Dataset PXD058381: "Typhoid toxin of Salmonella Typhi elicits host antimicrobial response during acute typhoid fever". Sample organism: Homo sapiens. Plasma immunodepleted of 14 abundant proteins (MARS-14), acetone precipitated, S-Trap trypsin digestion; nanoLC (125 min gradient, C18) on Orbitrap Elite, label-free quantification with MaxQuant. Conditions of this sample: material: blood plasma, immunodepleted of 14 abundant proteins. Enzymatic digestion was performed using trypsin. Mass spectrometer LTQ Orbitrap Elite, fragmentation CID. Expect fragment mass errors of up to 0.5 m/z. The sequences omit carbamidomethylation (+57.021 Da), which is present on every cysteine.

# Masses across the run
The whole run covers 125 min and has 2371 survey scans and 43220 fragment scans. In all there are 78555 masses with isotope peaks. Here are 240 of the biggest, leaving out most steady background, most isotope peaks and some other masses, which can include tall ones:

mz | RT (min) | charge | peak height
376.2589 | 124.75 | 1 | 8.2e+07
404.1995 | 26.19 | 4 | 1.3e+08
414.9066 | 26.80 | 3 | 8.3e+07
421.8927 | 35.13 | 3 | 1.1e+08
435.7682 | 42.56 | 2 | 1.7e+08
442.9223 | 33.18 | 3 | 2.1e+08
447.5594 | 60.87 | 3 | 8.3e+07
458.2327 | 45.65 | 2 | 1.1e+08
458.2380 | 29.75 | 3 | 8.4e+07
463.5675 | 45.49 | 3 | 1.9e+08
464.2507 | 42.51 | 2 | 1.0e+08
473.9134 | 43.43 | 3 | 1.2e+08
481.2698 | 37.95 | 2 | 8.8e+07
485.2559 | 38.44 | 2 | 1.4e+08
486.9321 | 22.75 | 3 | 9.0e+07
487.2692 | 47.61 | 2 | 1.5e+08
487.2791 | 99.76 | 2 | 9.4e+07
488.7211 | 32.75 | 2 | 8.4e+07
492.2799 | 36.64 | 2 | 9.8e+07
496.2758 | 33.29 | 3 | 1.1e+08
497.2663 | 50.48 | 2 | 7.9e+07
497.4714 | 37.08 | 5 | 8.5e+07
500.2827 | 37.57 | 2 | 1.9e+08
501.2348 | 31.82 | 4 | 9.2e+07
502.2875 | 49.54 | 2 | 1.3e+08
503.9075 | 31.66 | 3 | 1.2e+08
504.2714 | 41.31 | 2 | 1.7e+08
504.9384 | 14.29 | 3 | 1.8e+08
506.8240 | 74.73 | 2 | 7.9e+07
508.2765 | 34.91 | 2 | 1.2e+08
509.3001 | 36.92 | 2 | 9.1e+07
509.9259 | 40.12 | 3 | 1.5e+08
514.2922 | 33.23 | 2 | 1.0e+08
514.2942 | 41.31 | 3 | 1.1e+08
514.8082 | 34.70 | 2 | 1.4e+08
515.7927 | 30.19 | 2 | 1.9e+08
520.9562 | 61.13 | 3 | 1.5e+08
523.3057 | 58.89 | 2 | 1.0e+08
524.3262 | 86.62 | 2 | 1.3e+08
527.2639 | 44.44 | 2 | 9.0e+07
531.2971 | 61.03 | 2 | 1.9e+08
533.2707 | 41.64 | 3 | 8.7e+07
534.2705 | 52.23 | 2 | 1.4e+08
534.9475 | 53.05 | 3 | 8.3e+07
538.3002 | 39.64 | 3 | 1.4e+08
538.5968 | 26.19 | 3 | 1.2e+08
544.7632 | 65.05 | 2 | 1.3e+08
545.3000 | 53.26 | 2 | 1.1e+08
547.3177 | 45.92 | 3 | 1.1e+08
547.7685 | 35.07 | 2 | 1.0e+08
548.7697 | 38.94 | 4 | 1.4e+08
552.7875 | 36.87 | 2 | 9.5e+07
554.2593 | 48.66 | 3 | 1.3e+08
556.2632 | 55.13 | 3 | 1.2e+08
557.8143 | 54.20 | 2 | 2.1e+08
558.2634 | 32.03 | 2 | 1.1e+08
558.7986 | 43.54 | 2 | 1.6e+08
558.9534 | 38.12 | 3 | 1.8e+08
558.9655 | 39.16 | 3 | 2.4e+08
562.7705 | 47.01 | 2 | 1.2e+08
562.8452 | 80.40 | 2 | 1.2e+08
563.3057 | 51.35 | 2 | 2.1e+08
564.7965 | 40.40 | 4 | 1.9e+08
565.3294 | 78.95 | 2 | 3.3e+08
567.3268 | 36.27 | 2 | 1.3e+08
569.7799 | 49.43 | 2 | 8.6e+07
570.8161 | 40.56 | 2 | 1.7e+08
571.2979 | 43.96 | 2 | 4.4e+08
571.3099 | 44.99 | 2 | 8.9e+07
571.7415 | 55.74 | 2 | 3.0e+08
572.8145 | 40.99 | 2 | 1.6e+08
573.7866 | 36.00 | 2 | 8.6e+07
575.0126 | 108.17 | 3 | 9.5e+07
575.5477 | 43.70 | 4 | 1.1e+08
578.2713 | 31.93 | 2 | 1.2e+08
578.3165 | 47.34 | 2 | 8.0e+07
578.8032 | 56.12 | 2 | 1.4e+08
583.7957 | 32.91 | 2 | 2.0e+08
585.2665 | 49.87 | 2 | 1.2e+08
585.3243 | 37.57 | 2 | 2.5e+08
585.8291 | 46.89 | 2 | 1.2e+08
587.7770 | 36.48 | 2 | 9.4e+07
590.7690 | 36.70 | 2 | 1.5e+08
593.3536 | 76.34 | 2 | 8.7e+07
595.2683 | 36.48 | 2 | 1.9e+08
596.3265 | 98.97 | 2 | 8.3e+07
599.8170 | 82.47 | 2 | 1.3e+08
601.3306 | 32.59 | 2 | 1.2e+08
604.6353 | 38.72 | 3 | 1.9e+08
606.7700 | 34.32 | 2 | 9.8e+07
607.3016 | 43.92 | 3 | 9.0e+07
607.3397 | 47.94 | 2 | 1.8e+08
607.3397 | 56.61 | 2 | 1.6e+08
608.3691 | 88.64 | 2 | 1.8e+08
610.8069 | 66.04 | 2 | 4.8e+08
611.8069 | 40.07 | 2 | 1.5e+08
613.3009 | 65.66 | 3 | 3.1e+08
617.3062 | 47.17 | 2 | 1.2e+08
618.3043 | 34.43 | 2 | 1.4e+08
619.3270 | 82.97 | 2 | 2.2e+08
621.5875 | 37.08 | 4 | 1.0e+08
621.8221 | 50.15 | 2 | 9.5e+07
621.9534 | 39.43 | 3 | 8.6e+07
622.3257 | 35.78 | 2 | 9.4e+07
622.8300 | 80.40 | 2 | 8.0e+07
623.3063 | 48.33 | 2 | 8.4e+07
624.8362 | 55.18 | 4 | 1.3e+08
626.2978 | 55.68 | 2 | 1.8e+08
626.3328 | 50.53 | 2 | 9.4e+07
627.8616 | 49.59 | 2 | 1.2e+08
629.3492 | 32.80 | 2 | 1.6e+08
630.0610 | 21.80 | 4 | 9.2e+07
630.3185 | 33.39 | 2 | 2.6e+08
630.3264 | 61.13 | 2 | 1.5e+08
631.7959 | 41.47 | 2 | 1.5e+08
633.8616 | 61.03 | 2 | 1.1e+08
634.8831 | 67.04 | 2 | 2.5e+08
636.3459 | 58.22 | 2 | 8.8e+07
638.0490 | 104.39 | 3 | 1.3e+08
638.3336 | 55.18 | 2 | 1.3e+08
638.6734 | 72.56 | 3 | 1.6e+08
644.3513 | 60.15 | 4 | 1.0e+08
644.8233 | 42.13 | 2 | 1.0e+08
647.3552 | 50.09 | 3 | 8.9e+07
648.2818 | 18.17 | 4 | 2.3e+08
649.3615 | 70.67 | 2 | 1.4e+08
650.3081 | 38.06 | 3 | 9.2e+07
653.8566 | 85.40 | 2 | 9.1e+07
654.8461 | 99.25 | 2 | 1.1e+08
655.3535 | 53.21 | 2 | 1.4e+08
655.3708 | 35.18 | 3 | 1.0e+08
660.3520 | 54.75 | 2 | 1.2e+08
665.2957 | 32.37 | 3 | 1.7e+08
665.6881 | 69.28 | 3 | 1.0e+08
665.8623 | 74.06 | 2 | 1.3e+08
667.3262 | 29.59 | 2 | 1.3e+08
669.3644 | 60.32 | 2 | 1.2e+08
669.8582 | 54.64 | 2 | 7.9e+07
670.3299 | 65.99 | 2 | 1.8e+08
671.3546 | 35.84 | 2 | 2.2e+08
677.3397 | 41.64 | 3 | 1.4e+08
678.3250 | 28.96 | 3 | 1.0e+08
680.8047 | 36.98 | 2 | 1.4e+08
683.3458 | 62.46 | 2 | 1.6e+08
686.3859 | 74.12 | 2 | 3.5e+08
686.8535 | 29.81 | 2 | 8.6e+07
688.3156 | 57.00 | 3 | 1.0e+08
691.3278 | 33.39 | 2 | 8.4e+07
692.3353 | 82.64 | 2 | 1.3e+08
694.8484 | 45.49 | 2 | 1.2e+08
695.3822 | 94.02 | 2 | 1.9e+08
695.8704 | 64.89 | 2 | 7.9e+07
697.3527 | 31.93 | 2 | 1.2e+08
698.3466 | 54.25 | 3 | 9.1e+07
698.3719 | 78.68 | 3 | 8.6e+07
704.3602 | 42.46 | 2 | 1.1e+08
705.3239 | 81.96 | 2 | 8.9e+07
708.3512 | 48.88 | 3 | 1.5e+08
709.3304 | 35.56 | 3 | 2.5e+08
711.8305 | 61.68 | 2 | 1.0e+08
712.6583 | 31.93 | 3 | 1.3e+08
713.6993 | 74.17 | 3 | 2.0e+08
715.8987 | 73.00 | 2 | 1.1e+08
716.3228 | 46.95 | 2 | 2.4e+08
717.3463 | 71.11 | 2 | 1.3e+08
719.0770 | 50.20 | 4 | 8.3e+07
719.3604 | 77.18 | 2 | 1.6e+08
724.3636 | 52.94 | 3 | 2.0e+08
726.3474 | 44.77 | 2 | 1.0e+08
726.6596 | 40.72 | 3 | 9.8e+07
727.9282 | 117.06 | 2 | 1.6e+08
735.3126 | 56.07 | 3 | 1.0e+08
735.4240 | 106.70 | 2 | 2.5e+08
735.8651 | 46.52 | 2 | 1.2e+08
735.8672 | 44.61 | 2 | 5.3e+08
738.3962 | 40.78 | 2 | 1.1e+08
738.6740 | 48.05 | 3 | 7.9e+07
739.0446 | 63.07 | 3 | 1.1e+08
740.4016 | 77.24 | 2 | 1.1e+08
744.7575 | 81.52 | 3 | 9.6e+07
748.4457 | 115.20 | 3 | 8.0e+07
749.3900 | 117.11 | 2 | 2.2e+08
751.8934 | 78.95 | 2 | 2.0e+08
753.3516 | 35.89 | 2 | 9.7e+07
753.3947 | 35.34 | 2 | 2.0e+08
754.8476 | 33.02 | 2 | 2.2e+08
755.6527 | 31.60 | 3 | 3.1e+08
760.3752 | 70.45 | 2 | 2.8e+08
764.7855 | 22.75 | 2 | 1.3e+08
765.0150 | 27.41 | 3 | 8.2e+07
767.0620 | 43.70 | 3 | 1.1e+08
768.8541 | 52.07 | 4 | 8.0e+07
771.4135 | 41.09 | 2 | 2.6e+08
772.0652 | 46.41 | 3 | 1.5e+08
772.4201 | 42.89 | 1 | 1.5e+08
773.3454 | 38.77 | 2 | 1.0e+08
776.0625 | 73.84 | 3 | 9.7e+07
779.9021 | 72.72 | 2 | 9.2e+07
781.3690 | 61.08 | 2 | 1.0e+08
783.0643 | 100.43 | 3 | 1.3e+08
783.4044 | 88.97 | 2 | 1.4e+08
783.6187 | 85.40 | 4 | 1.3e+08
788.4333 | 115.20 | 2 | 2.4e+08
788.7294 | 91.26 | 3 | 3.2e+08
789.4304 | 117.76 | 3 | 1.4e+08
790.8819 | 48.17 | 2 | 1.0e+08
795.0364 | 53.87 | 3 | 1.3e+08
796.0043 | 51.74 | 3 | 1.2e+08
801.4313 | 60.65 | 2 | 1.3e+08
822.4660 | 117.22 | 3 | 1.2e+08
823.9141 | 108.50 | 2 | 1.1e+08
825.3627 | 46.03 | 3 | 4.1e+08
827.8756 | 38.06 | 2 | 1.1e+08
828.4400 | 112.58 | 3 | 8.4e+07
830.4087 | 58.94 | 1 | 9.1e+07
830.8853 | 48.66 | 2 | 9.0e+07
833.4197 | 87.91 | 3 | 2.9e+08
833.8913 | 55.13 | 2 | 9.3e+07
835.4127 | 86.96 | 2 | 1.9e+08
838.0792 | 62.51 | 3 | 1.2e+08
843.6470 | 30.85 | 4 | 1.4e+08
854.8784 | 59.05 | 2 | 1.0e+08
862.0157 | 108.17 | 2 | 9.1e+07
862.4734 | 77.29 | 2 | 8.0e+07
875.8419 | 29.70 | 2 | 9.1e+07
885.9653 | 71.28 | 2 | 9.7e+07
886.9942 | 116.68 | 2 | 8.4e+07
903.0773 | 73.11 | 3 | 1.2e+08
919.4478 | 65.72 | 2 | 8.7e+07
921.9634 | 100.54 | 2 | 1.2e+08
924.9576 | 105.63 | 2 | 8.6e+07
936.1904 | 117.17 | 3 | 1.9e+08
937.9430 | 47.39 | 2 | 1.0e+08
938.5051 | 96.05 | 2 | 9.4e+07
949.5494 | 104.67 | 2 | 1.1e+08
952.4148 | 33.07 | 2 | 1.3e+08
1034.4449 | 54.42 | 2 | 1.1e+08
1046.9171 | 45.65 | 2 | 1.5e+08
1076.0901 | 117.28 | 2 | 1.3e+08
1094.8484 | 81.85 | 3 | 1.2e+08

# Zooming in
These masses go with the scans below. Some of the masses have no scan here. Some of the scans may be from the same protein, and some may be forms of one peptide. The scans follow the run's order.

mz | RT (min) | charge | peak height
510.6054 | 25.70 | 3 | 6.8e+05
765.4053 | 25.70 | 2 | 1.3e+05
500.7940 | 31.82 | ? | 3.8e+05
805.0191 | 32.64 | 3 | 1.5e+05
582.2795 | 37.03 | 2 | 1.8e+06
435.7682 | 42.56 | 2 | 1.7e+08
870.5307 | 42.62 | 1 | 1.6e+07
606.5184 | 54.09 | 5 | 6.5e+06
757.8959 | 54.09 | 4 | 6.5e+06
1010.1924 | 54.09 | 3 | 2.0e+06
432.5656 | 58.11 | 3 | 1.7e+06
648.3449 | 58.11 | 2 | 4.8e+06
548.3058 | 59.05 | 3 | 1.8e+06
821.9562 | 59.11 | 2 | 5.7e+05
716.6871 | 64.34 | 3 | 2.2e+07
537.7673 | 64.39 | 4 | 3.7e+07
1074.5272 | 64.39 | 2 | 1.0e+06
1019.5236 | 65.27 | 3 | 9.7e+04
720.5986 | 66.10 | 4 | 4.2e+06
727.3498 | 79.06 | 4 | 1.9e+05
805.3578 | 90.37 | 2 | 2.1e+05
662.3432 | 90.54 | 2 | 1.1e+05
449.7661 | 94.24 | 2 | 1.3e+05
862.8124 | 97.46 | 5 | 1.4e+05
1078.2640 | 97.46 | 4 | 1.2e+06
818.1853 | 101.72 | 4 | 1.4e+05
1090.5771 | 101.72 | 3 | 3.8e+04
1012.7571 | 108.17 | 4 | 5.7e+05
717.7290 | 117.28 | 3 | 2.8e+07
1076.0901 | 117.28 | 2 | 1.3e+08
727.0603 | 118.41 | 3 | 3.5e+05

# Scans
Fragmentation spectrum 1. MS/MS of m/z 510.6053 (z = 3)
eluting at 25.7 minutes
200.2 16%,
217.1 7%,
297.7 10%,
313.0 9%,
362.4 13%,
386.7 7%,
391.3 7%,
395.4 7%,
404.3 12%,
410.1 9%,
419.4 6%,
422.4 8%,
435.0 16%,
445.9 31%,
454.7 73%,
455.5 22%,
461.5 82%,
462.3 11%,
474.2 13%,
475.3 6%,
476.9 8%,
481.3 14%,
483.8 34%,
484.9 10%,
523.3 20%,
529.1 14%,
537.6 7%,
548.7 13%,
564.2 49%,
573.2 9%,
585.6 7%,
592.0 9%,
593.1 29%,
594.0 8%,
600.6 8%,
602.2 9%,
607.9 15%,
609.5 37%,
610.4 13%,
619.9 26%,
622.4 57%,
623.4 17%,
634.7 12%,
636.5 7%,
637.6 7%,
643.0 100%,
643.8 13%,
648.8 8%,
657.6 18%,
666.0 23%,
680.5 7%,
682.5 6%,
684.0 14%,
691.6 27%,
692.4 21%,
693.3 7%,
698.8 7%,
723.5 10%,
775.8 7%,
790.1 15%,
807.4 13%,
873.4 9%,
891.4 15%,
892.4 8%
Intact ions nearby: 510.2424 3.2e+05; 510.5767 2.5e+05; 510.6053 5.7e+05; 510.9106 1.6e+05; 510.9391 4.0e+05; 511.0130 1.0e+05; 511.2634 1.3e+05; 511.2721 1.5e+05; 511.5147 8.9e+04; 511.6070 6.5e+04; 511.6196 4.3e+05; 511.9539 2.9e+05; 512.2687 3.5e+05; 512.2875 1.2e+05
Peaks accounted for: b2 = 200.2, b7^2 = 362.4, y6^2 = 404.3, b4 or b8-H2O^2 = 410.1, b8^2 = 419.4, y7^2 = 454.7, b9^2 = 483.8, b5 = 523.3, y4 = 564.2, y10^2 = 609.5, b6 = 622.4, b6 iso1 = 623.4, y11^2 = 666.0, b7 = 723.5, y6 = 807.4
Rank 1: AKIPLVTNEECQK
Conf.: 0.99
From: Coagulation factor XI (F11, P03951)

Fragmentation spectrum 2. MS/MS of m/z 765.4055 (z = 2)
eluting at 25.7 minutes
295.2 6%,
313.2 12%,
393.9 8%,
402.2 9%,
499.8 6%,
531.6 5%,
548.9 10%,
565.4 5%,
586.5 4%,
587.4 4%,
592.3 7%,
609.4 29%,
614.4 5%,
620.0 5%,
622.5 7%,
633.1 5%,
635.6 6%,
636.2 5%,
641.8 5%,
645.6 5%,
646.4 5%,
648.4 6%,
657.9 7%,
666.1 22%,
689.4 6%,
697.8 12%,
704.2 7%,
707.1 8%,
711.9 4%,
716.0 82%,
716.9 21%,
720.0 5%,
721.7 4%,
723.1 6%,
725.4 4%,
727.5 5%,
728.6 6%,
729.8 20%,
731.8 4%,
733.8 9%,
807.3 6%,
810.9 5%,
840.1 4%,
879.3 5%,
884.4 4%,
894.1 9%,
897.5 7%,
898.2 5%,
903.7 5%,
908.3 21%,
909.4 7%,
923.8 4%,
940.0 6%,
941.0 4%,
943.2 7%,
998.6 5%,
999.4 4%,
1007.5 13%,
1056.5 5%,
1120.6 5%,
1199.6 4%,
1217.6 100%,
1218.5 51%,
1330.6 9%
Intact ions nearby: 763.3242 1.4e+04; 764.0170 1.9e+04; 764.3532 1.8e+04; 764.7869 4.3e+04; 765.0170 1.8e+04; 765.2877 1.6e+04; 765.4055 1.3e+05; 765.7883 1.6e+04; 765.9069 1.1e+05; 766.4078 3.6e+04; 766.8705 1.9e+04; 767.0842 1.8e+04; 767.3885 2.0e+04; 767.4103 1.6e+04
Same neutral mass as scan 1, in a different charge state and at about the same time. The peaks in common include scan 1's b6, y6, y10^2 and y11^2.
Peaks accounted for: b3-H2O = 295.2, b3 = 313.2, y10^2 = 609.4, b6 = 622.5, y11^2 = 666.1, y12^2 = 729.8, y6 = 807.3, y7 = 908.3, y7 iso1 = 909.4, y8 = 1007.5, y9 = 1120.6, y10-H2O = 1199.6, y10 = 1217.6, y10 iso1 = 1218.5, y11 = 1330.6
Rank 1: AKIPLVTNEECQK
Conf.: 0.99
From: Coagulation factor XI (F11, P03951)

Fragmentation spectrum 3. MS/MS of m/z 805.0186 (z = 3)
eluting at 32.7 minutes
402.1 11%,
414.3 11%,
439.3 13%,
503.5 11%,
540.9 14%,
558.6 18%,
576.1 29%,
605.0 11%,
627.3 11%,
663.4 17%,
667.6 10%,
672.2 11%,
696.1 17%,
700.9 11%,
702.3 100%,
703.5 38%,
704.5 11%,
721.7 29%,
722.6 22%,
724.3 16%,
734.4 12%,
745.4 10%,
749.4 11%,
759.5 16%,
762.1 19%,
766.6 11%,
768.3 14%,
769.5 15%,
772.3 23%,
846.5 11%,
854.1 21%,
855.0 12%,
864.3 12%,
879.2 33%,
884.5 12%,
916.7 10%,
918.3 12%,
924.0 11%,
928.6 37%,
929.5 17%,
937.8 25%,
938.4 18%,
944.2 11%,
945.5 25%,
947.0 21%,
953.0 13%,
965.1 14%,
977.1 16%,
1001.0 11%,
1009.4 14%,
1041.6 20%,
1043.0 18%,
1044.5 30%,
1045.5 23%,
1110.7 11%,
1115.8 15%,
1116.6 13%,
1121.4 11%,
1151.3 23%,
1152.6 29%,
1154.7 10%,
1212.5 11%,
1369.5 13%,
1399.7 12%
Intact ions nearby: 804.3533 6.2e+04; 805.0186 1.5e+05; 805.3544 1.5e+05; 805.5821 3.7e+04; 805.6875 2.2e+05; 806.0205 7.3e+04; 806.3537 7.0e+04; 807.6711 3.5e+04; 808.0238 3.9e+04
Peaks accounted for: b11^2 = 540.9, b12^2 = 576.1, y12^2 = 667.6, y13^2 = 696.1, y6 = 702.3, y6 iso1 = 703.5, y14^2 = 724.3, y15^2 = 768.3, y17^2 = 854.1, b8 = 879.2, y8 = 945.5, y20^2 = 1041.6, y9 = 1044.5, y9 iso1 = 1045.5, b12 = 1151.3, b14 = 1369.5
Rank 1: [Formyl]-GMDSCKGDSGGAFAVQDPNDKTK
Conf.: 0.85
Next best: another sequence or form 0.15
From: Complement C1s subcomponent (C1S, P09871)

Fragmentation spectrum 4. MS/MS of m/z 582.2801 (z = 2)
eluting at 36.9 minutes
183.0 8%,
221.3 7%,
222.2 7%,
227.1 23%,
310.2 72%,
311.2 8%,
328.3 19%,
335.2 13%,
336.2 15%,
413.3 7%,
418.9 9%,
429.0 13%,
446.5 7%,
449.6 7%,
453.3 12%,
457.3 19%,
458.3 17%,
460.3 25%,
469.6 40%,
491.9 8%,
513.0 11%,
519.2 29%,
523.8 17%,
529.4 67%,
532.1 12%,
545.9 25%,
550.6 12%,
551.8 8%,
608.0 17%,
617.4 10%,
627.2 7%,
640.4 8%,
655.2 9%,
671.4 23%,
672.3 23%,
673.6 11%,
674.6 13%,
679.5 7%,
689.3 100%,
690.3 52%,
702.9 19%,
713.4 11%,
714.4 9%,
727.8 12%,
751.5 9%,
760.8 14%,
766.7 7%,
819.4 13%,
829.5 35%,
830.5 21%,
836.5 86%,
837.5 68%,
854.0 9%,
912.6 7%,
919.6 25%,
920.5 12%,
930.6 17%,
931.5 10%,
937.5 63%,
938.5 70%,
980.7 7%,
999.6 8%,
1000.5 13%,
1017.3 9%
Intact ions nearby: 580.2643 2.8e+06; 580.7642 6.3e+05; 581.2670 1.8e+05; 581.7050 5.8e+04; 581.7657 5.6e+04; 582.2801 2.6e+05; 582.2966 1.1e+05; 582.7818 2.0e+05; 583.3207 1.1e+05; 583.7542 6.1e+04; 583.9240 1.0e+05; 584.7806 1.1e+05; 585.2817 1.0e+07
Peaks accounted for: b2 = 227.1, b3 = 328.3, y3 = 335.2, y7^2 = 418.9, b4-H2O = 457.3, y8^2 = 469.6, y5 = 529.4, b5-H2O = 617.4, y6-H2O = 671.4, y6 = 689.3, y6 iso1 = 690.3, y7-NH3 = 819.4, b7 = 829.5, b7 iso1 = 830.5, y7 = 836.5, b8-H2O = 912.6, b8 = 930.6, b8 iso1 = 931.5, y8 = 937.5, b9-H2O = 999.6
Rank 1: [Formyl]-VVTFCGHTSK
Conf.: 0.90
From: Complement C1q subcomponent subunit C (C1QC, P02747)

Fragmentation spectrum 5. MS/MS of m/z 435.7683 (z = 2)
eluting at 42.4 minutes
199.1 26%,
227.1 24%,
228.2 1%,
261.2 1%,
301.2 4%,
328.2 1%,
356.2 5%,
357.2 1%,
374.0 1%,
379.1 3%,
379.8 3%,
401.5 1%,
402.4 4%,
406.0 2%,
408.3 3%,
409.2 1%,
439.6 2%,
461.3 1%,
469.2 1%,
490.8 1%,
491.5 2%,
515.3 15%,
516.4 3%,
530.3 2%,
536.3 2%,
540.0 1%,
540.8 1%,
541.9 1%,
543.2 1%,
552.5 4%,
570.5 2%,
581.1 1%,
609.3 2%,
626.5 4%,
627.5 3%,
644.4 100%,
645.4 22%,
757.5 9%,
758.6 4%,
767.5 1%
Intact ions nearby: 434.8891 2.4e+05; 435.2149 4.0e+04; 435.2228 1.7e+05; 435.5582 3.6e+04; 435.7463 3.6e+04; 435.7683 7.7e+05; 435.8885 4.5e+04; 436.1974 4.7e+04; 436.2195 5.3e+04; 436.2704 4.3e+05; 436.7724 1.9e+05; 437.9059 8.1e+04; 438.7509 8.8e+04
Peaks accounted for: a2 = 199.1, b2 = 227.1, y3 = 301.2, b3 = 356.2, b3 iso1 = 357.2, y4 = 402.4, y5 = 515.3, y5 iso1 = 516.4, b5-H2O = 552.5, b5 = 570.5, b6-H2O = 609.3, y6-H2O = 626.5, y6 = 644.4, y6 iso1 = 645.4, y7 = 757.5, y7 iso1 = 758.6
Rank 1: LLELTGPK
Conf.: 0.99
From: Alpha-1B-glycoprotein (A1BG, P04217)

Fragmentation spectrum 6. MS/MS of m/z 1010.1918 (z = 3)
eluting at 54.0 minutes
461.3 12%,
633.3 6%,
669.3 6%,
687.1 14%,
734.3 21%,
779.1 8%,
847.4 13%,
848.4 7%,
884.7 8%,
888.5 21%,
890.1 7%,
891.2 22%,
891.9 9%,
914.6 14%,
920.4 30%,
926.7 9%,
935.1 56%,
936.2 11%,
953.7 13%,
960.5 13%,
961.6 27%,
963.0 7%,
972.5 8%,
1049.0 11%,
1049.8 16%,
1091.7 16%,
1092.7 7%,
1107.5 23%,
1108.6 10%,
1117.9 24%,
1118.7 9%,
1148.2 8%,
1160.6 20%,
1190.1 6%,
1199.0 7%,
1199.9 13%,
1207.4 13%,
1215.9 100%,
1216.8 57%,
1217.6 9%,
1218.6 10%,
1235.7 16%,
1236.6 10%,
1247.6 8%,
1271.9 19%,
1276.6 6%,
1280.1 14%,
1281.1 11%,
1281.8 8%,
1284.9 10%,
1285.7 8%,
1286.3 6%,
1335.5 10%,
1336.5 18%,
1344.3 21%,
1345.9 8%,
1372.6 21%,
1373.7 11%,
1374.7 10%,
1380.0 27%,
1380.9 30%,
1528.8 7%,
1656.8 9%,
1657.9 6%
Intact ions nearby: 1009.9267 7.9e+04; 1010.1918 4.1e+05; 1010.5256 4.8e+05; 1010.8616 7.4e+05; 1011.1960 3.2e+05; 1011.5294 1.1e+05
Peaks accounted for: y4 = 461.3, y6 = 633.3, y7 = 734.3, y8 = 847.4, y8 iso1 = 848.4, b17-H2O^2 = 888.5, y16^2 = 891.9, y25^3 = 920.4, y17^2 = 935.1, y9 = 960.5, b18^2 = 961.6, y19^2 = 1049.0, b20^2 = 1091.7, y10 = 1107.5, y10 iso1 = 1108.6, y20^2 = 1117.9, b21^2 = 1148.2, b11 = 1160.6, b22^2 = 1199.0, y22^2 = 1215.9, y11 = 1235.7, y11 iso1 = 1236.6, b12 = 1247.6, y23^2 = 1280.1, b24^2 = 1284.9, y24^2 = 1344.3, y12 = 1372.6, y12 iso1 = 1373.7, y25^2 = 1380.0, b15 = 1528.8, b16 = 1656.8, b16 iso1 = 1657.9
Rank 1: NGVAQEPVHLDSPAIKHQFLLTGDTQGR
Conf.: 0.99
From: Alpha-1B-glycoprotein (A1BG, P04217)

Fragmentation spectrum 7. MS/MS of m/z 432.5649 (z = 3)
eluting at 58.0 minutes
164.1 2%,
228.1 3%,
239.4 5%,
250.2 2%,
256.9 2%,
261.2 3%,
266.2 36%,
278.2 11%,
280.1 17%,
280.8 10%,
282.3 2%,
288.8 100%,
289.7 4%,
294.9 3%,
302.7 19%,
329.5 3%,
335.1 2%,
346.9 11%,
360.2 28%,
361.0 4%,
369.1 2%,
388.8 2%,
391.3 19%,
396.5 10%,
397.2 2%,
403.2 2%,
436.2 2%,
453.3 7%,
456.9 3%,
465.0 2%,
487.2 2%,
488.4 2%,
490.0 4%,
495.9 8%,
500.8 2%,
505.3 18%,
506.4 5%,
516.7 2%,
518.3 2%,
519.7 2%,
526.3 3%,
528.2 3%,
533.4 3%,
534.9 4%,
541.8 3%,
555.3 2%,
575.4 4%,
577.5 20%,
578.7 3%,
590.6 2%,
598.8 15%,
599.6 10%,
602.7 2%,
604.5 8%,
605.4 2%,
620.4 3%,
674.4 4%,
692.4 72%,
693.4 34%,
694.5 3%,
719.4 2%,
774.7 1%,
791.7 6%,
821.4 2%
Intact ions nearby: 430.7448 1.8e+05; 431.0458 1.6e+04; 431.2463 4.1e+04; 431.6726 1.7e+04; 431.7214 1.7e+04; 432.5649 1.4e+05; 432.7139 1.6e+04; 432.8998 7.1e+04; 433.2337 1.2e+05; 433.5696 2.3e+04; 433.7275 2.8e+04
Peaks accounted for: y2-NH3 = 261.2, y2 = 278.2, b5^2 = 302.7, y5^2 = 346.9, b6^2 = 360.2, y3 = 391.3, y6^2 = 396.5, b7^2 = 453.3, b4 = 505.3, b4 iso1 = 506.4, y8^2 = 534.9, b9^2 = 575.4, y4 = 577.5, y9^2 = 598.8, b5 = 604.5, b5 iso1 = 605.4, y5-H2O = 674.4, y5 = 692.4, y5 iso1 = 693.4, b6 = 719.4
Rank 1: VKNYVDWIMK
Conf.: 0.99
From: Complement C1s subcomponent (C1S, P09871)

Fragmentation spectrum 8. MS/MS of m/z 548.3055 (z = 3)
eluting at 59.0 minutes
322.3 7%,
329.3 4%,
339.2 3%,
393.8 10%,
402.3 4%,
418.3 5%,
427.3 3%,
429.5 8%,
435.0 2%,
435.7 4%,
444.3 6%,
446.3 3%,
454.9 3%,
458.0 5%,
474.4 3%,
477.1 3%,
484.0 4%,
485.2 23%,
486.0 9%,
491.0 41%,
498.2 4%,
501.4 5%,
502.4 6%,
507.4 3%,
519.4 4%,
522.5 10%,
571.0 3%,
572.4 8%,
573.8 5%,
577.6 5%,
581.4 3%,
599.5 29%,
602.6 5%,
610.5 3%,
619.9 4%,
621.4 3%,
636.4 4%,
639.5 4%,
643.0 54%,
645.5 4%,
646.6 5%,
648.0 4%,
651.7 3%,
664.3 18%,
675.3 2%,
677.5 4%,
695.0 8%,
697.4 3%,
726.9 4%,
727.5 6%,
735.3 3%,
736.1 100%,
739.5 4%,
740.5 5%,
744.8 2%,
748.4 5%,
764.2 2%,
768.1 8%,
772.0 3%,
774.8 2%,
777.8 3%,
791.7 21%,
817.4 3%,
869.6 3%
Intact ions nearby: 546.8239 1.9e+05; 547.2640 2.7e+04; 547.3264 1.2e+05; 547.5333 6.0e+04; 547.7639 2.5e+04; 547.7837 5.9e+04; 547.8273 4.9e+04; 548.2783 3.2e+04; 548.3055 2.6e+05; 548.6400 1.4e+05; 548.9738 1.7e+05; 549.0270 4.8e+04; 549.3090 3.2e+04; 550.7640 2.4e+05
Peaks accounted for: b8^2 or y7^2 = 393.8, y8^2 or b9^2 = 429.5, b4 = 446.3, b5-H2O or y14-H2O^3 = 485.2, y9^2 = 486.0, y14^3 = 491.0, y12^2 = 599.5, y13^2 = 643.0, y14^2 = 736.1
Rank 1: ATWSGAVLAGRDAVLR
Conf.: 0.99
From: Alpha-1B-glycoprotein (A1BG, P04217)

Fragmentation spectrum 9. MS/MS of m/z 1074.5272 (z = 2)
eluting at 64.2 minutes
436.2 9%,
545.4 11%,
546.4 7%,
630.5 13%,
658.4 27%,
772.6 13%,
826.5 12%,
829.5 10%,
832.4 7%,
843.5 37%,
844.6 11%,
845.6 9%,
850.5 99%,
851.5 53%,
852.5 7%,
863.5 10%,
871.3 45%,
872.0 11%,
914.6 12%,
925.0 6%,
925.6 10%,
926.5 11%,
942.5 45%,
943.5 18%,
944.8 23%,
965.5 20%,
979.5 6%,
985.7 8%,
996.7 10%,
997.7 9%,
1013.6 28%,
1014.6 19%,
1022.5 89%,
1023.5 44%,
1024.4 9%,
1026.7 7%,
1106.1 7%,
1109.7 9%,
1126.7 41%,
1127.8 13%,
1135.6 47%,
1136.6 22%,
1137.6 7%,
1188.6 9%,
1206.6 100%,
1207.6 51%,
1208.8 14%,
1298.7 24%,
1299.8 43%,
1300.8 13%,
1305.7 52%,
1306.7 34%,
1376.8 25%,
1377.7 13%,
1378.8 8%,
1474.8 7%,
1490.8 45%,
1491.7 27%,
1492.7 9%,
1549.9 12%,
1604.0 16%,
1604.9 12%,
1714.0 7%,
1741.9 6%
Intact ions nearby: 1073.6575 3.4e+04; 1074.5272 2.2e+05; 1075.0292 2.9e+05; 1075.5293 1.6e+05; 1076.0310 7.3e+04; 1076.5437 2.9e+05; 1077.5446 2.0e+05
Peaks accounted for: y3 = 436.2, b4 = 545.4, a5 = 630.5, b5 = 658.4, b6 = 772.6, b7-NH3 = 826.5, y7-H2O = 832.4, b7 = 843.5, b7 iso1 = 844.6, y7 = 850.5, y7 iso1 = 851.5, y16^2 = 871.3, a8 = 914.6, b8-NH3 = 925.6, b8 = 942.5, b8 iso1 = 943.5, y17^2 = 944.8, y8 = 965.5, a9 = 985.7, b9 = 1013.6, b9 iso1 = 1014.6, y9 = 1022.5, y9 iso1 = 1023.5, b10-NH3 = 1109.7, b10 = 1126.7, b10 iso1 = 1127.8, y10 = 1135.6, y10 iso1 = 1136.6, y11-H2O = 1188.6, y11 = 1206.6, y11 iso1 = 1207.6, b12 = 1298.7, y12 = 1305.7, y12 iso1 = 1306.7, y13 = 1376.8, y13 iso1 = 1377.7, y14 = 1490.8, y14 iso1 = 1491.7, b15 = 1549.9, y15 = 1604.0, y15 iso1 = 1604.9
Rank 1: IFFHLNAVALGDGGHYTCR
Conf.: 0.99
From: Alpha-1B-glycoprotein (A1BG, P04217)

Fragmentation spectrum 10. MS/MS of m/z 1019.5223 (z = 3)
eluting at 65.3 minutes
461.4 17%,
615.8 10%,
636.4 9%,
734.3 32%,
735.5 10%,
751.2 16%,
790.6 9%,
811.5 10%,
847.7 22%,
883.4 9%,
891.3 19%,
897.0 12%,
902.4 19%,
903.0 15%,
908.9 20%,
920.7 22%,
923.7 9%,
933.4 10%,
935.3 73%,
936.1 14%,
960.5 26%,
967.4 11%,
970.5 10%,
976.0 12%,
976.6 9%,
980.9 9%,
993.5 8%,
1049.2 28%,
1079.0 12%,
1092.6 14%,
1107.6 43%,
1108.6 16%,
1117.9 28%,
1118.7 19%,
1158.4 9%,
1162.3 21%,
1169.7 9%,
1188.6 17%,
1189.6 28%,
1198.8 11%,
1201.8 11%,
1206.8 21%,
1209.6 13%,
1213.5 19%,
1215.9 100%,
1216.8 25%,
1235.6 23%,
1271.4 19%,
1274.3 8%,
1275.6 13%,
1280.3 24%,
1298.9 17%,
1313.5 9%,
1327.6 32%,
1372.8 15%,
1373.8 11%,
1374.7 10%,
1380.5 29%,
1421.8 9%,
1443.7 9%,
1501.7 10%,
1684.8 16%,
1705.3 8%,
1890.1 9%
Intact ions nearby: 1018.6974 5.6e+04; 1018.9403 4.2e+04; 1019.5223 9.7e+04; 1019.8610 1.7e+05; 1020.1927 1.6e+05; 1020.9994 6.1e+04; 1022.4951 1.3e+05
Relative to scan 6, this peptide measures about 27.99 Da heavier. Recurring here: that scan's y7, y8, y10, y11, y17^2, y20^2, y22^2 and y23^2. Moved by the same mass, divided by the ion's charge: that scan's b11 to 1188.6, b12 to 1275.6, b18^2 to 976.0, b21^2 to 1162.3, b24^2 to 1298.9.
Peaks accounted for: y4 = 461.4, y7 = 734.3, y8 = 847.7, y17^2 = 935.3, y9 or b9 = 960.5, b18^2 = 976.0, y19^2 or b19^2 = 1049.2, y10 = 1107.6, y10 iso1 = 1108.6, y20^2 = 1117.9, b21^2 = 1162.3, b11 = 1188.6, y22-H2O^2 = 1206.8, y22^2 = 1215.9, y11 = 1235.6, b12 = 1275.6, y23^2 = 1280.3, b24^2 = 1298.9, y12 or b13 = 1372.8, b14 = 1443.7, b16 or y15 = 1684.8
Rank 1: [Formyl]-NGVAQEPVHLDSPAIKHQFLLTGDTQGR
Conf.: 0.60
Next best: another sequence or form 0.40
From: Alpha-1B-glycoprotein (A1BG, P04217), if the peptide is right

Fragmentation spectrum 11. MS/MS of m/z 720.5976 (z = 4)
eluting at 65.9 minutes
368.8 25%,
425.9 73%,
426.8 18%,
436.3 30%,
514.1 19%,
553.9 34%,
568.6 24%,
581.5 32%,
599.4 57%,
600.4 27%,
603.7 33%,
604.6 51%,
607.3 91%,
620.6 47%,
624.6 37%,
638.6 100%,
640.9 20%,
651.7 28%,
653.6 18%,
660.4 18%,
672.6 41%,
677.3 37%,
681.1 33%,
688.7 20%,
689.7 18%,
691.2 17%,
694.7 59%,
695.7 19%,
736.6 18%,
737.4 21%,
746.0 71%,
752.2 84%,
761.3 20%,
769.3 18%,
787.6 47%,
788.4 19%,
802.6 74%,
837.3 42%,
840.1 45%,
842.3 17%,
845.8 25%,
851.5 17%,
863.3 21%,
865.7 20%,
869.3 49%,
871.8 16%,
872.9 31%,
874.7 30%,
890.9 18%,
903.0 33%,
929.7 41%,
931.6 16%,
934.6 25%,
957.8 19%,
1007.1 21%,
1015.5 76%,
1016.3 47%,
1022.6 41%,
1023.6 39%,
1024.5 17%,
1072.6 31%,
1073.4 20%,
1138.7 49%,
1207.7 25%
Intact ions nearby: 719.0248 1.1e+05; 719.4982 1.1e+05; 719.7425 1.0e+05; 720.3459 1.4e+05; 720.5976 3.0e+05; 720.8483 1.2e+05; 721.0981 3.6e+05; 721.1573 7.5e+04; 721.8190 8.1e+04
Peaks accounted for: y5^2 = 368.8, y3 = 436.3, y10^2 = 568.6, y4 = 599.4, y4 iso1 = 600.4, b11^2 = 638.6, y12^2 = 653.6, y5 = 736.6, b22^3 = 761.3, y20^3 = 769.3, y22^3 = 840.1, y16^2 = 871.8, b16^2 = 872.9, b17^2 = 929.7, b19^2 = 1015.5, y9 = 1022.6, b21^2 = 1072.6, b10 = 1138.7
Rank 1: SSTSPDRIFFHLN[Deamidated]AVALGDGGHYTCR
Conf.: 0.80
Next best: SSTSPDRIFFHLNAVALGDGGHYTCR at M+1 0.10
Deamidation and a 13C precursor both add about 1 Da.
From: Alpha-1B-glycoprotein (A1BG, P04217)

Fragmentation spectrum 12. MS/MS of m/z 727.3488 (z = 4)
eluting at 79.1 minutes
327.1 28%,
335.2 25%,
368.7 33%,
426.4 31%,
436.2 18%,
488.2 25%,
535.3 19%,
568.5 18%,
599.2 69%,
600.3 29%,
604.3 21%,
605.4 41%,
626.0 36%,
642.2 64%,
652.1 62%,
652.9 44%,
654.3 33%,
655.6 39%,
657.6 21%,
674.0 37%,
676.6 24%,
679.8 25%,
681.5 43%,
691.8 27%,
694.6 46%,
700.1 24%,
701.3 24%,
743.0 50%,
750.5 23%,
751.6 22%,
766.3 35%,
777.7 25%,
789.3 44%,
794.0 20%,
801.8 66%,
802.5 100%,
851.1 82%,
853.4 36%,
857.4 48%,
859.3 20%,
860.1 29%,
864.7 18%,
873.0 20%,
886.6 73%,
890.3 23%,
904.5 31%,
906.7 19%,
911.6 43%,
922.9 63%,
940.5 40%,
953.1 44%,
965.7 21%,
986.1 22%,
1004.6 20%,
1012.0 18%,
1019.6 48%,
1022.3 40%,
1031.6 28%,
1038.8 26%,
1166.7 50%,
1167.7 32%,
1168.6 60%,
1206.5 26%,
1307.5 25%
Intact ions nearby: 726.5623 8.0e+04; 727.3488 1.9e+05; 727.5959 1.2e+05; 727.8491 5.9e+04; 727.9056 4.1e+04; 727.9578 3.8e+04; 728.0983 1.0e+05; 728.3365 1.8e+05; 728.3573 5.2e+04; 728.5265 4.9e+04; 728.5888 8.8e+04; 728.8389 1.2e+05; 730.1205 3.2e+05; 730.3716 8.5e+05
Peaks accounted for: none made
Rank 1: no confident match

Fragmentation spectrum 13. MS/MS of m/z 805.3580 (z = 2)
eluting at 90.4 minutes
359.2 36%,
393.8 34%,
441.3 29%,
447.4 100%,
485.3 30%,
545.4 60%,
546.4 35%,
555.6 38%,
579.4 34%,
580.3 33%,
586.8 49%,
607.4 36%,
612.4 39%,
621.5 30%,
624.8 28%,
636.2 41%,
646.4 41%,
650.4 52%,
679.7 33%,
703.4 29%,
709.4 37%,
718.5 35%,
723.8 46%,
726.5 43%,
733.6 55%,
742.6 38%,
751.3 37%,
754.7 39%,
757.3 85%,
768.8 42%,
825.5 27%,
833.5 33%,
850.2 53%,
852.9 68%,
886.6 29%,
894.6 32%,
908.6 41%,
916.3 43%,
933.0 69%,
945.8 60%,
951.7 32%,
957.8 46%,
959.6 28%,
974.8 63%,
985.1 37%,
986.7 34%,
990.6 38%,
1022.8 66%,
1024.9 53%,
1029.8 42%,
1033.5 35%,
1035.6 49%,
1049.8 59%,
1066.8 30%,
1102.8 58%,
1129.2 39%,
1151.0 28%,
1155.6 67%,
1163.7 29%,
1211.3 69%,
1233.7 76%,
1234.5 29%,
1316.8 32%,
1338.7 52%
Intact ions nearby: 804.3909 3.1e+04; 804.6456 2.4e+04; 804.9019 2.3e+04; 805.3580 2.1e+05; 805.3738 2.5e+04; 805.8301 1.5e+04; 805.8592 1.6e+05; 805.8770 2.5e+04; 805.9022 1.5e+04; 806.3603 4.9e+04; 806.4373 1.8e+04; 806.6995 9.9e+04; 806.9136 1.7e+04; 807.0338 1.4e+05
Peaks accounted for: y3 = 359.2, b4 = 447.4, y4 = 545.4, b5 = 607.4, y5 = 646.4, y6 = 703.4, y10 = 1163.7, b12 = 1338.7
Rank 1: [Formyl]-FSAICQGDGTWSPR
Conf.: 0.90
From: C4b-binding protein alpha chain (C4BPA, P04003)

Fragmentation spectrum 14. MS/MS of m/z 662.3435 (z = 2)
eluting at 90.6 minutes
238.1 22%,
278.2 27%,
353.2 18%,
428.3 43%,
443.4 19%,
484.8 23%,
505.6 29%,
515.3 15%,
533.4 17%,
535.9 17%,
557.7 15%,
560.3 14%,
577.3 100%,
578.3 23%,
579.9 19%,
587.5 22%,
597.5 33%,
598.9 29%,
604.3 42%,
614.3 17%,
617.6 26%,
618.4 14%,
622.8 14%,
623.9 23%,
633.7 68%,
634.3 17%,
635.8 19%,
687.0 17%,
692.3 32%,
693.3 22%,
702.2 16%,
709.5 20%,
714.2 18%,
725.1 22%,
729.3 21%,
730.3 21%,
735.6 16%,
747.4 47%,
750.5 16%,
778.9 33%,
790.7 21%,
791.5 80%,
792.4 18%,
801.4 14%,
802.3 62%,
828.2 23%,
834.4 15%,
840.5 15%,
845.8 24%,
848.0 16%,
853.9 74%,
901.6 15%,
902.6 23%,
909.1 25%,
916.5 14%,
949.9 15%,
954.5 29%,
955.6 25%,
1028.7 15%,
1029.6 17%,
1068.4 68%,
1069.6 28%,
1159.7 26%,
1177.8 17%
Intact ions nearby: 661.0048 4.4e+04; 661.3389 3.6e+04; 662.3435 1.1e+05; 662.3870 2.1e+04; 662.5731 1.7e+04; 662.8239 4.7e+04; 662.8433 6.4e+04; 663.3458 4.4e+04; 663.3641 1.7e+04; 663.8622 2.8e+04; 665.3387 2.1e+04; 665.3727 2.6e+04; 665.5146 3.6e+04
Compared with scan 7, the neutral mass is about 28.00 Da heavier. Recurring here: scan 7's y2, y4, y5 and y9^2. Moved by the same mass: that scan's b4 to 533.4, b6 to 747.4.
Peaks accounted for: b2-H2O = 238.1, y2 = 278.2, b3-NH3 = 353.2, b4-H2O = 515.3, b4 = 533.4, y4-NH3 = 560.3, y4 = 577.3, y4 iso1 = 578.3, y9^2 = 598.9, b5-H2O = 614.3, y5 = 692.3, b6-H2O = 729.3, b6-NH3 = 730.3, b6 = 747.4, y6 = 791.5, y6 iso1 = 792.4, y7 = 954.5, b8-NH3 = 1029.6, y8 = 1068.4
Rank 1: [Formyl]-VKNYVDWIMK
Conf.: 0.85
Next best: another sequence or form 0.15
From: Complement C1s subcomponent (C1S, P09871)

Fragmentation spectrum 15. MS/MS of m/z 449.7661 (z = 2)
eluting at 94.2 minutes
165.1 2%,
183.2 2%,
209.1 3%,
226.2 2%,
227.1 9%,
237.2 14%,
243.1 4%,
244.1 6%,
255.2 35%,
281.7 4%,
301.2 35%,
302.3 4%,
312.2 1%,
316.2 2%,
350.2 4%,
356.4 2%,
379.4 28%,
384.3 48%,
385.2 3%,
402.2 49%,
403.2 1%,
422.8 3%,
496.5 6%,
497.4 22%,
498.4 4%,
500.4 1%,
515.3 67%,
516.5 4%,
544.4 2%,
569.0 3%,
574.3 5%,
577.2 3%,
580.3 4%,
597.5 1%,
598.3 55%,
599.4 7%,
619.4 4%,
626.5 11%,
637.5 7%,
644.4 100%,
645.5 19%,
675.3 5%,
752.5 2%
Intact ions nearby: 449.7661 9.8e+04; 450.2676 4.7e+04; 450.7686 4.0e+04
Compared with scan 5, this peptide measures about 28.00 Da heavier. The peaks in common include scan 5's y3, y4, y5 and y6. Shifted by that mass: scan 5's b2 to 255.2, b3 to 384.3, b5 to 598.3.
Peaks accounted for: y2-H2O = 226.2, a2 or y2-NH3 = 227.1, b2-H2O = 237.2, y2 = 244.1, b2 = 255.2, y3 = 301.2, a3 = 356.4, y7^2 = 379.4, b3 = 384.3, y4 = 402.2, y4 iso1 = 403.2, b4 = 497.4, b4 iso1 = 498.4, y5 = 515.3, y5 iso1 = 516.5, b5-H2O = 580.3, b5 = 598.3, b5 iso1 = 599.4, b6-H2O = 637.5, y6 = 644.4, y6 iso1 = 645.5, b7 = 752.5
Rank 1: [Formyl]-LLELTGPK
Conf.: 0.90
From: Alpha-1B-glycoprotein (A1BG, P04217)

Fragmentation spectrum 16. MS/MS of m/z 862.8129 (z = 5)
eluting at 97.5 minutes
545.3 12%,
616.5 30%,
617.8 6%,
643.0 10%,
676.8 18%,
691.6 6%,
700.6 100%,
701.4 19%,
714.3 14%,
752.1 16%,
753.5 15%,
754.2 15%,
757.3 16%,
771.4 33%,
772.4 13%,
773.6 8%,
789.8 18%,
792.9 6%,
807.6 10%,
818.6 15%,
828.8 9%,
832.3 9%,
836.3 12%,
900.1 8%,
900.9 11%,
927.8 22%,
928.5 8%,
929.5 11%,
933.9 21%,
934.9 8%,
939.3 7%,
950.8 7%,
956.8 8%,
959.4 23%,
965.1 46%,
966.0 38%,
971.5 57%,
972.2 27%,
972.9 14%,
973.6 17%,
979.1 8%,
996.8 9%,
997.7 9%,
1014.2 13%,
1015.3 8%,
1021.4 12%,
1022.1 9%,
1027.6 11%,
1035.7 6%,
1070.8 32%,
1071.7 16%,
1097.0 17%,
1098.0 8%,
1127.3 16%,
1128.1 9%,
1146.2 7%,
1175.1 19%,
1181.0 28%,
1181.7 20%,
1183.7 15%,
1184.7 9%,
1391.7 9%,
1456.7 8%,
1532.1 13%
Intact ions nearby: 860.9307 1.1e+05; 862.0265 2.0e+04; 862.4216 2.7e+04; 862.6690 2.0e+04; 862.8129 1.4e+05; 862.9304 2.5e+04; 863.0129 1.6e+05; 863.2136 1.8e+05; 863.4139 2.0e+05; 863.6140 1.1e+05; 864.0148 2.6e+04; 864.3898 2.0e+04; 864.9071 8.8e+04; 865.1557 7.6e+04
Peaks accounted for: y5 = 545.3, y11^2 = 616.5, b10^2 = 643.0, y13^2 = 700.6, y7 = 771.4, y7 iso1 = 772.4, y15^2 = 807.6, b22^3 = 818.6, y17^2 = 929.5, b26^3 = 971.5, y18^2 = 972.9, b18^2 = 1014.2, b19^2 = 1070.8, b20^2 = 1127.3, b21^2 = 1183.7
Rank 1: YRLHDNQNGWSGDSAPVELILSDETLPAPEFSPEPESGR
Conf.: 0.90
From: Alpha-1B-glycoprotein (A1BG, P04217)

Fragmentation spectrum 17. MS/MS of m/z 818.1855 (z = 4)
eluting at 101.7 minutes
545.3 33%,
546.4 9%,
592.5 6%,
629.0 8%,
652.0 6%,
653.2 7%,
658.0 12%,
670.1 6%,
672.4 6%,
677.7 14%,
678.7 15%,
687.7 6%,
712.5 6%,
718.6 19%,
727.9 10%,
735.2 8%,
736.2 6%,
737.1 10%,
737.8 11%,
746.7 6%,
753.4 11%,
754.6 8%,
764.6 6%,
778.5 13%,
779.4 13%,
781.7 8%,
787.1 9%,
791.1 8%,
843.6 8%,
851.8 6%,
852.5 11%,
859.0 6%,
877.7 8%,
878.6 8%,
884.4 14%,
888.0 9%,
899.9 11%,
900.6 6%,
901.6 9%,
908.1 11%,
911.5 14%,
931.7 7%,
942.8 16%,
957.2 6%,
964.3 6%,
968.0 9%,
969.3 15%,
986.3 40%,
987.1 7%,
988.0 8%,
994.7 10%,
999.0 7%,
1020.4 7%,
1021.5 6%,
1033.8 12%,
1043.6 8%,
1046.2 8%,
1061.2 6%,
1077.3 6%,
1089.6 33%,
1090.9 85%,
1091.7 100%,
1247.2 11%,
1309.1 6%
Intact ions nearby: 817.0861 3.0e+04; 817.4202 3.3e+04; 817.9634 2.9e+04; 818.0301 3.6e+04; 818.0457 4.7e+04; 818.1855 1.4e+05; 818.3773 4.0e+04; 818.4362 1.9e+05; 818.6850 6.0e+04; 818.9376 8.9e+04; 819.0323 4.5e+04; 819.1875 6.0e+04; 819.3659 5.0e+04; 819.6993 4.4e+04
Peaks accounted for: y9^2 = 545.3, b13^2 = 629.0, b19^3 = 658.0, b14^2 or y12^2 = 678.7, b21^3 = 727.9, y6 = 778.5, y7 = 877.7, y15^2 = 901.6, b19^2 = 986.3, y9 = 1089.6, b21^2 = 1090.9
Rank 1: ATWSGAVLAGRDAVLRCEGPIPDVTFELLR
Conf.: 0.90
From: Alpha-1B-glycoprotein (A1BG, P04217)

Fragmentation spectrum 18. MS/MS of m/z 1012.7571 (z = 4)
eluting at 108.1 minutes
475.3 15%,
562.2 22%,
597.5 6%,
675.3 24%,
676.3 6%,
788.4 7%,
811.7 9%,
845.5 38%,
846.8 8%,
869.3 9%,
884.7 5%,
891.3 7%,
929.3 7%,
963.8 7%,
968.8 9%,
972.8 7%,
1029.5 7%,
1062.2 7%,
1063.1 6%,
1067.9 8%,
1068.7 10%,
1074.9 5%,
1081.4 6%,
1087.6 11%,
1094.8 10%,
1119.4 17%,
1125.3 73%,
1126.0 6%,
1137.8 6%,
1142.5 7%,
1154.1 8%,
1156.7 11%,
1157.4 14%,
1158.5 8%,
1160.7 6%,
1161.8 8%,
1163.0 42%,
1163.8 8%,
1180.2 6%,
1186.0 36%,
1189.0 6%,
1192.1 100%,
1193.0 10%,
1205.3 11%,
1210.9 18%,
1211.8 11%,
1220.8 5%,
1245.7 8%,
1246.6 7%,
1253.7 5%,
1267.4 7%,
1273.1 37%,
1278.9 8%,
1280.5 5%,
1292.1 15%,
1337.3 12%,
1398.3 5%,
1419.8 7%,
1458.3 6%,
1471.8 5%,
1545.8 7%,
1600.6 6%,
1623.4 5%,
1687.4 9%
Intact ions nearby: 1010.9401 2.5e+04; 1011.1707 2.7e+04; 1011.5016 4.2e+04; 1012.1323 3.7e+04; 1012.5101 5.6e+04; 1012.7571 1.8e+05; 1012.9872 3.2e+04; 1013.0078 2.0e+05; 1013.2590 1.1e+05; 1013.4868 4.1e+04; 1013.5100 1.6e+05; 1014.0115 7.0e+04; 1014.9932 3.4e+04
Peaks accounted for: y4 = 475.3, y5 = 562.2, y6 = 675.3, y6 iso1 = 676.3, y7 = 788.4, y8 = 845.5, b16^2 or b8 = 869.3, b32^3 = 1125.3, b33^3 = 1163.0, b34^3 = 1192.1, b35^3 = 1210.9, y12 = 1245.7, y12 iso1 = 1246.6, b12 = 1253.7, b36^3 = 1273.1, y14-H2O = 1471.8
Rank 1: LKDPVKMGPTVSPICLPGTSSDYNLMDGDLGLISGWGR at M+1
Conf.: 0.45
Next best: LKDPVKMGPTVSPICLPGTSSDYN[Deamidated]LMDGDLGLISGWGR 0.35; another sequence or form 0.20
Deamidation and a 13C precursor both add about 1 Da.
From: Complement C1s subcomponent (C1S, P09871), if the peptide is right

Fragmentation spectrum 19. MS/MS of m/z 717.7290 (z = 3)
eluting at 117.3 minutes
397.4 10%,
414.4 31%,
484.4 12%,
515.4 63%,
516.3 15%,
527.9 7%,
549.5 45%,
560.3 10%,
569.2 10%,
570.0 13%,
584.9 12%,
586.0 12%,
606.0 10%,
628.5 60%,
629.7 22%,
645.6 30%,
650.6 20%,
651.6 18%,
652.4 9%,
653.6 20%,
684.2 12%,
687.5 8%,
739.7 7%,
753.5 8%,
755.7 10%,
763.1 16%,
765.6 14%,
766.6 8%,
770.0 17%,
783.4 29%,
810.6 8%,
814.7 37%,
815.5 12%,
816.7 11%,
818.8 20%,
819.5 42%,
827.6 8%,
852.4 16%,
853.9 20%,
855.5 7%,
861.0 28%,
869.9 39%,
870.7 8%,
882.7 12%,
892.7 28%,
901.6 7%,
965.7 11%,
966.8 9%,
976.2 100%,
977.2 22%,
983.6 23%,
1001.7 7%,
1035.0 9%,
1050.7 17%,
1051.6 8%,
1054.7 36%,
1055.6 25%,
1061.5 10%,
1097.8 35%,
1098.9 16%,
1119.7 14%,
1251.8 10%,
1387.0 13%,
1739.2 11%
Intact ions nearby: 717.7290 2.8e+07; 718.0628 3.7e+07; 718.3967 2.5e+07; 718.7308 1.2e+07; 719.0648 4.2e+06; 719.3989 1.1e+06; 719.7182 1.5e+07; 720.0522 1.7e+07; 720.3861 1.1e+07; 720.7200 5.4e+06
Peaks accounted for: y4-NH3 = 397.4, y4 = 414.4, y5 = 515.4, y5 iso1 = 516.3, b10^2 = 527.9, y10^2 = 549.5, y11^2 = 584.9, y6 = 628.5, y12^2 = 650.6, b6 = 652.4, b14-H2O^2 = 753.5, b7 = 765.6, b7 iso1 = 766.6, y7 = 814.7, y7 iso1 = 815.5, b16^2 = 869.9, y8 = 901.6, b9-H2O = 965.7, y18^2 = 976.2, b9 = 983.6, b10 = 1054.7, b10 iso1 = 1055.6, y10 = 1097.8, y10 iso1 = 1098.9, y13 = 1387.0
Rank 1: SLPAPWLSMAPVSWITPGLK
Conf.: 0.99
From: Alpha-1B-glycoprotein (A1BG, P04217)

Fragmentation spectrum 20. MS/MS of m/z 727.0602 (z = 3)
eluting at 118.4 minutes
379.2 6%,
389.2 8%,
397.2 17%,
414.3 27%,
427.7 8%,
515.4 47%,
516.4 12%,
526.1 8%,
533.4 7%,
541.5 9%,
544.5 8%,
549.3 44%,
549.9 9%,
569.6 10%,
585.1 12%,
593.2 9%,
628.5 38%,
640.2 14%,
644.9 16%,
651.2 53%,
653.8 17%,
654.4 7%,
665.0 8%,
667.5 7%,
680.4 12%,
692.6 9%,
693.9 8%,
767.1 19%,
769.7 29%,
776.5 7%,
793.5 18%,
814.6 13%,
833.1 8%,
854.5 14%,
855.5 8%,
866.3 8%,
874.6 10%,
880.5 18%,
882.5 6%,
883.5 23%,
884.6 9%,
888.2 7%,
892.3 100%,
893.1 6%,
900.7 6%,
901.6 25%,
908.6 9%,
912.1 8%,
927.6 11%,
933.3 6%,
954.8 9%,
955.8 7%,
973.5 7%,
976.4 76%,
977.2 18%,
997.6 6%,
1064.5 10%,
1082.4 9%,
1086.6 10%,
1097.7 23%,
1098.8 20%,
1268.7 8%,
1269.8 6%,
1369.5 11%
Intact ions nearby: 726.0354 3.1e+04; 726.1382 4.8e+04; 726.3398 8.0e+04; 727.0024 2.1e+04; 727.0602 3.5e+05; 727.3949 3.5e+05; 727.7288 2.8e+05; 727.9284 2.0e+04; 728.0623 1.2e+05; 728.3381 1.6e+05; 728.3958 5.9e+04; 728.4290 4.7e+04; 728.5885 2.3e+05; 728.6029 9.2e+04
Relative to scan 19, the neutral mass is about 27.99 Da heavier. The peaks in common include that scan's y5, y6, y7, y8, y10, y10^2, y11^2 and y18^2. Moved by the same mass: that scan's b6 to 680.4, b7 to 793.5.
Peaks accounted for: b4-H2O = 379.2, b4 = 397.2, y4 = 414.3, y5 = 515.4, y5 iso1 = 516.4, y10^2 = 549.3, y11^2 = 585.1, y6 = 628.5, b12^2 = 640.2, b6 = 680.4, y13^2 = 693.9, b7 = 793.5, y7 = 814.6, b15^2 = 833.1, b16-H2O^2 = 874.6, b8 = 880.5, y16^2 = 892.3, y8 = 901.6, y17^2 = 927.6, y18^2 = 976.4, y10 = 1097.7, y10 iso1 = 1098.8
Rank 1: [Formyl]-SLPAPWLSMAPVSWITPGLK
Conf.: 0.65
Next best: S[Formyl]LPAPWLSMAPVSWITPGLK 0.20; another sequence or form 0.15
Localization is not certain.
From: Alpha-1B-glycoprotein (A1BG, P04217)

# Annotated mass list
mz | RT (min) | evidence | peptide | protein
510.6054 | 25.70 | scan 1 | AKIPLVTNEECQK | F11
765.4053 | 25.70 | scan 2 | AKIPLVTNEECQK | F11
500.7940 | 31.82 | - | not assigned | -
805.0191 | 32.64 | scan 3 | [Formyl]-GMDSCKGDSGGAFAVQDPNDKTK | C1S
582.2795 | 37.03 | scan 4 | [Formyl]-VVTFCGHTSK | C1QC
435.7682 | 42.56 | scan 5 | LLELTGPK | A1BG
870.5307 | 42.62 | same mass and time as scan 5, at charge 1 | LLELTGPK | A1BG
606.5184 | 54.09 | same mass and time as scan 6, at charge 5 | NGVAQEPVHLDSPAIKHQFLLTGDTQGR | A1BG
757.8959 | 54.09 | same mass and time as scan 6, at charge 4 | NGVAQEPVHLDSPAIKHQFLLTGDTQGR | A1BG
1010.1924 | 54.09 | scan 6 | NGVAQEPVHLDSPAIKHQFLLTGDTQGR | A1BG
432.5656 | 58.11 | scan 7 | VKNYVDWIMK | C1S
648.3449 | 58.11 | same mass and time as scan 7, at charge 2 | VKNYVDWIMK | C1S
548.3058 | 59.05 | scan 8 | ATWSGAVLAGRDAVLR | A1BG
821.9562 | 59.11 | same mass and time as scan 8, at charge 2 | ATWSGAVLAGRDAVLR | A1BG
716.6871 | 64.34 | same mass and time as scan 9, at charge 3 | IFFHLNAVALGDGGHYTCR | A1BG
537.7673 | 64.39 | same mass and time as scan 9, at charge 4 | IFFHLNAVALGDGGHYTCR | A1BG
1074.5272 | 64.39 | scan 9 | IFFHLNAVALGDGGHYTCR | A1BG
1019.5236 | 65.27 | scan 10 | [Formyl]-NGVAQEPVHLDSPAIKHQFLLTGDTQGR (uncertain) | A1BG, if the peptide is right
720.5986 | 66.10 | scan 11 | SSTSPDRIFFHLN[Deamidated]AVALGDGGHYTCR (uncertain) | A1BG
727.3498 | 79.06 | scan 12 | not assigned | -
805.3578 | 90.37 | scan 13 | [Formyl]-FSAICQGDGTWSPR | C4BPA
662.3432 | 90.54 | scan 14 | [Formyl]-VKNYVDWIMK | C1S
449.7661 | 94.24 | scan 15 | [Formyl]-LLELTGPK | A1BG
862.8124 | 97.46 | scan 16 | YRLHDNQNGWSGDSAPVELILSDETLPAPEFSPEPESGR | A1BG
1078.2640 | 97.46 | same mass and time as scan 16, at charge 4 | YRLHDNQNGWSGDSAPVELILSDETLPAPEFSPEPESGR | A1BG
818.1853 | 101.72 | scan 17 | ATWSGAVLAGRDAVLRCEGPIPDVTFELLR | A1BG
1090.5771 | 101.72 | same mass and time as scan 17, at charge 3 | ATWSGAVLAGRDAVLRCEGPIPDVTFELLR | A1BG
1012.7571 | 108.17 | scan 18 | LKDPVKMGPTVSPICLPGTSSDYNLMDGDLGLISGWGR at M+1 (only a guess) | C1S, if the peptide is right
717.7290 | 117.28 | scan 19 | SLPAPWLSMAPVSWITPGLK | A1BG
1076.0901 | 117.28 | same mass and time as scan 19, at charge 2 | SLPAPWLSMAPVSWITPGLK | A1BG
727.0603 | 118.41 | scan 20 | [Formyl]-SLPAPWLSMAPVSWITPGLK (site uncertain) | A1BG

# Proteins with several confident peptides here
- Scans 3, 7 and 14: 2 peptides of Complement C1s subcomponent (C1S, P09871). These scans cover residues 624-646 and 668-677 of its 688 residues. Scan 18 may belong here too.
- Scans 5, 6, 8, 9, 11, 15, 16, 17, 19 and 20: 8 peptides of Alpha-1B-glycoprotein (A1BG, P04217). These scans cover residues 63-90, 107-134, 255-319 and 407-436 of its 495 residues. Scan 10 may belong here too.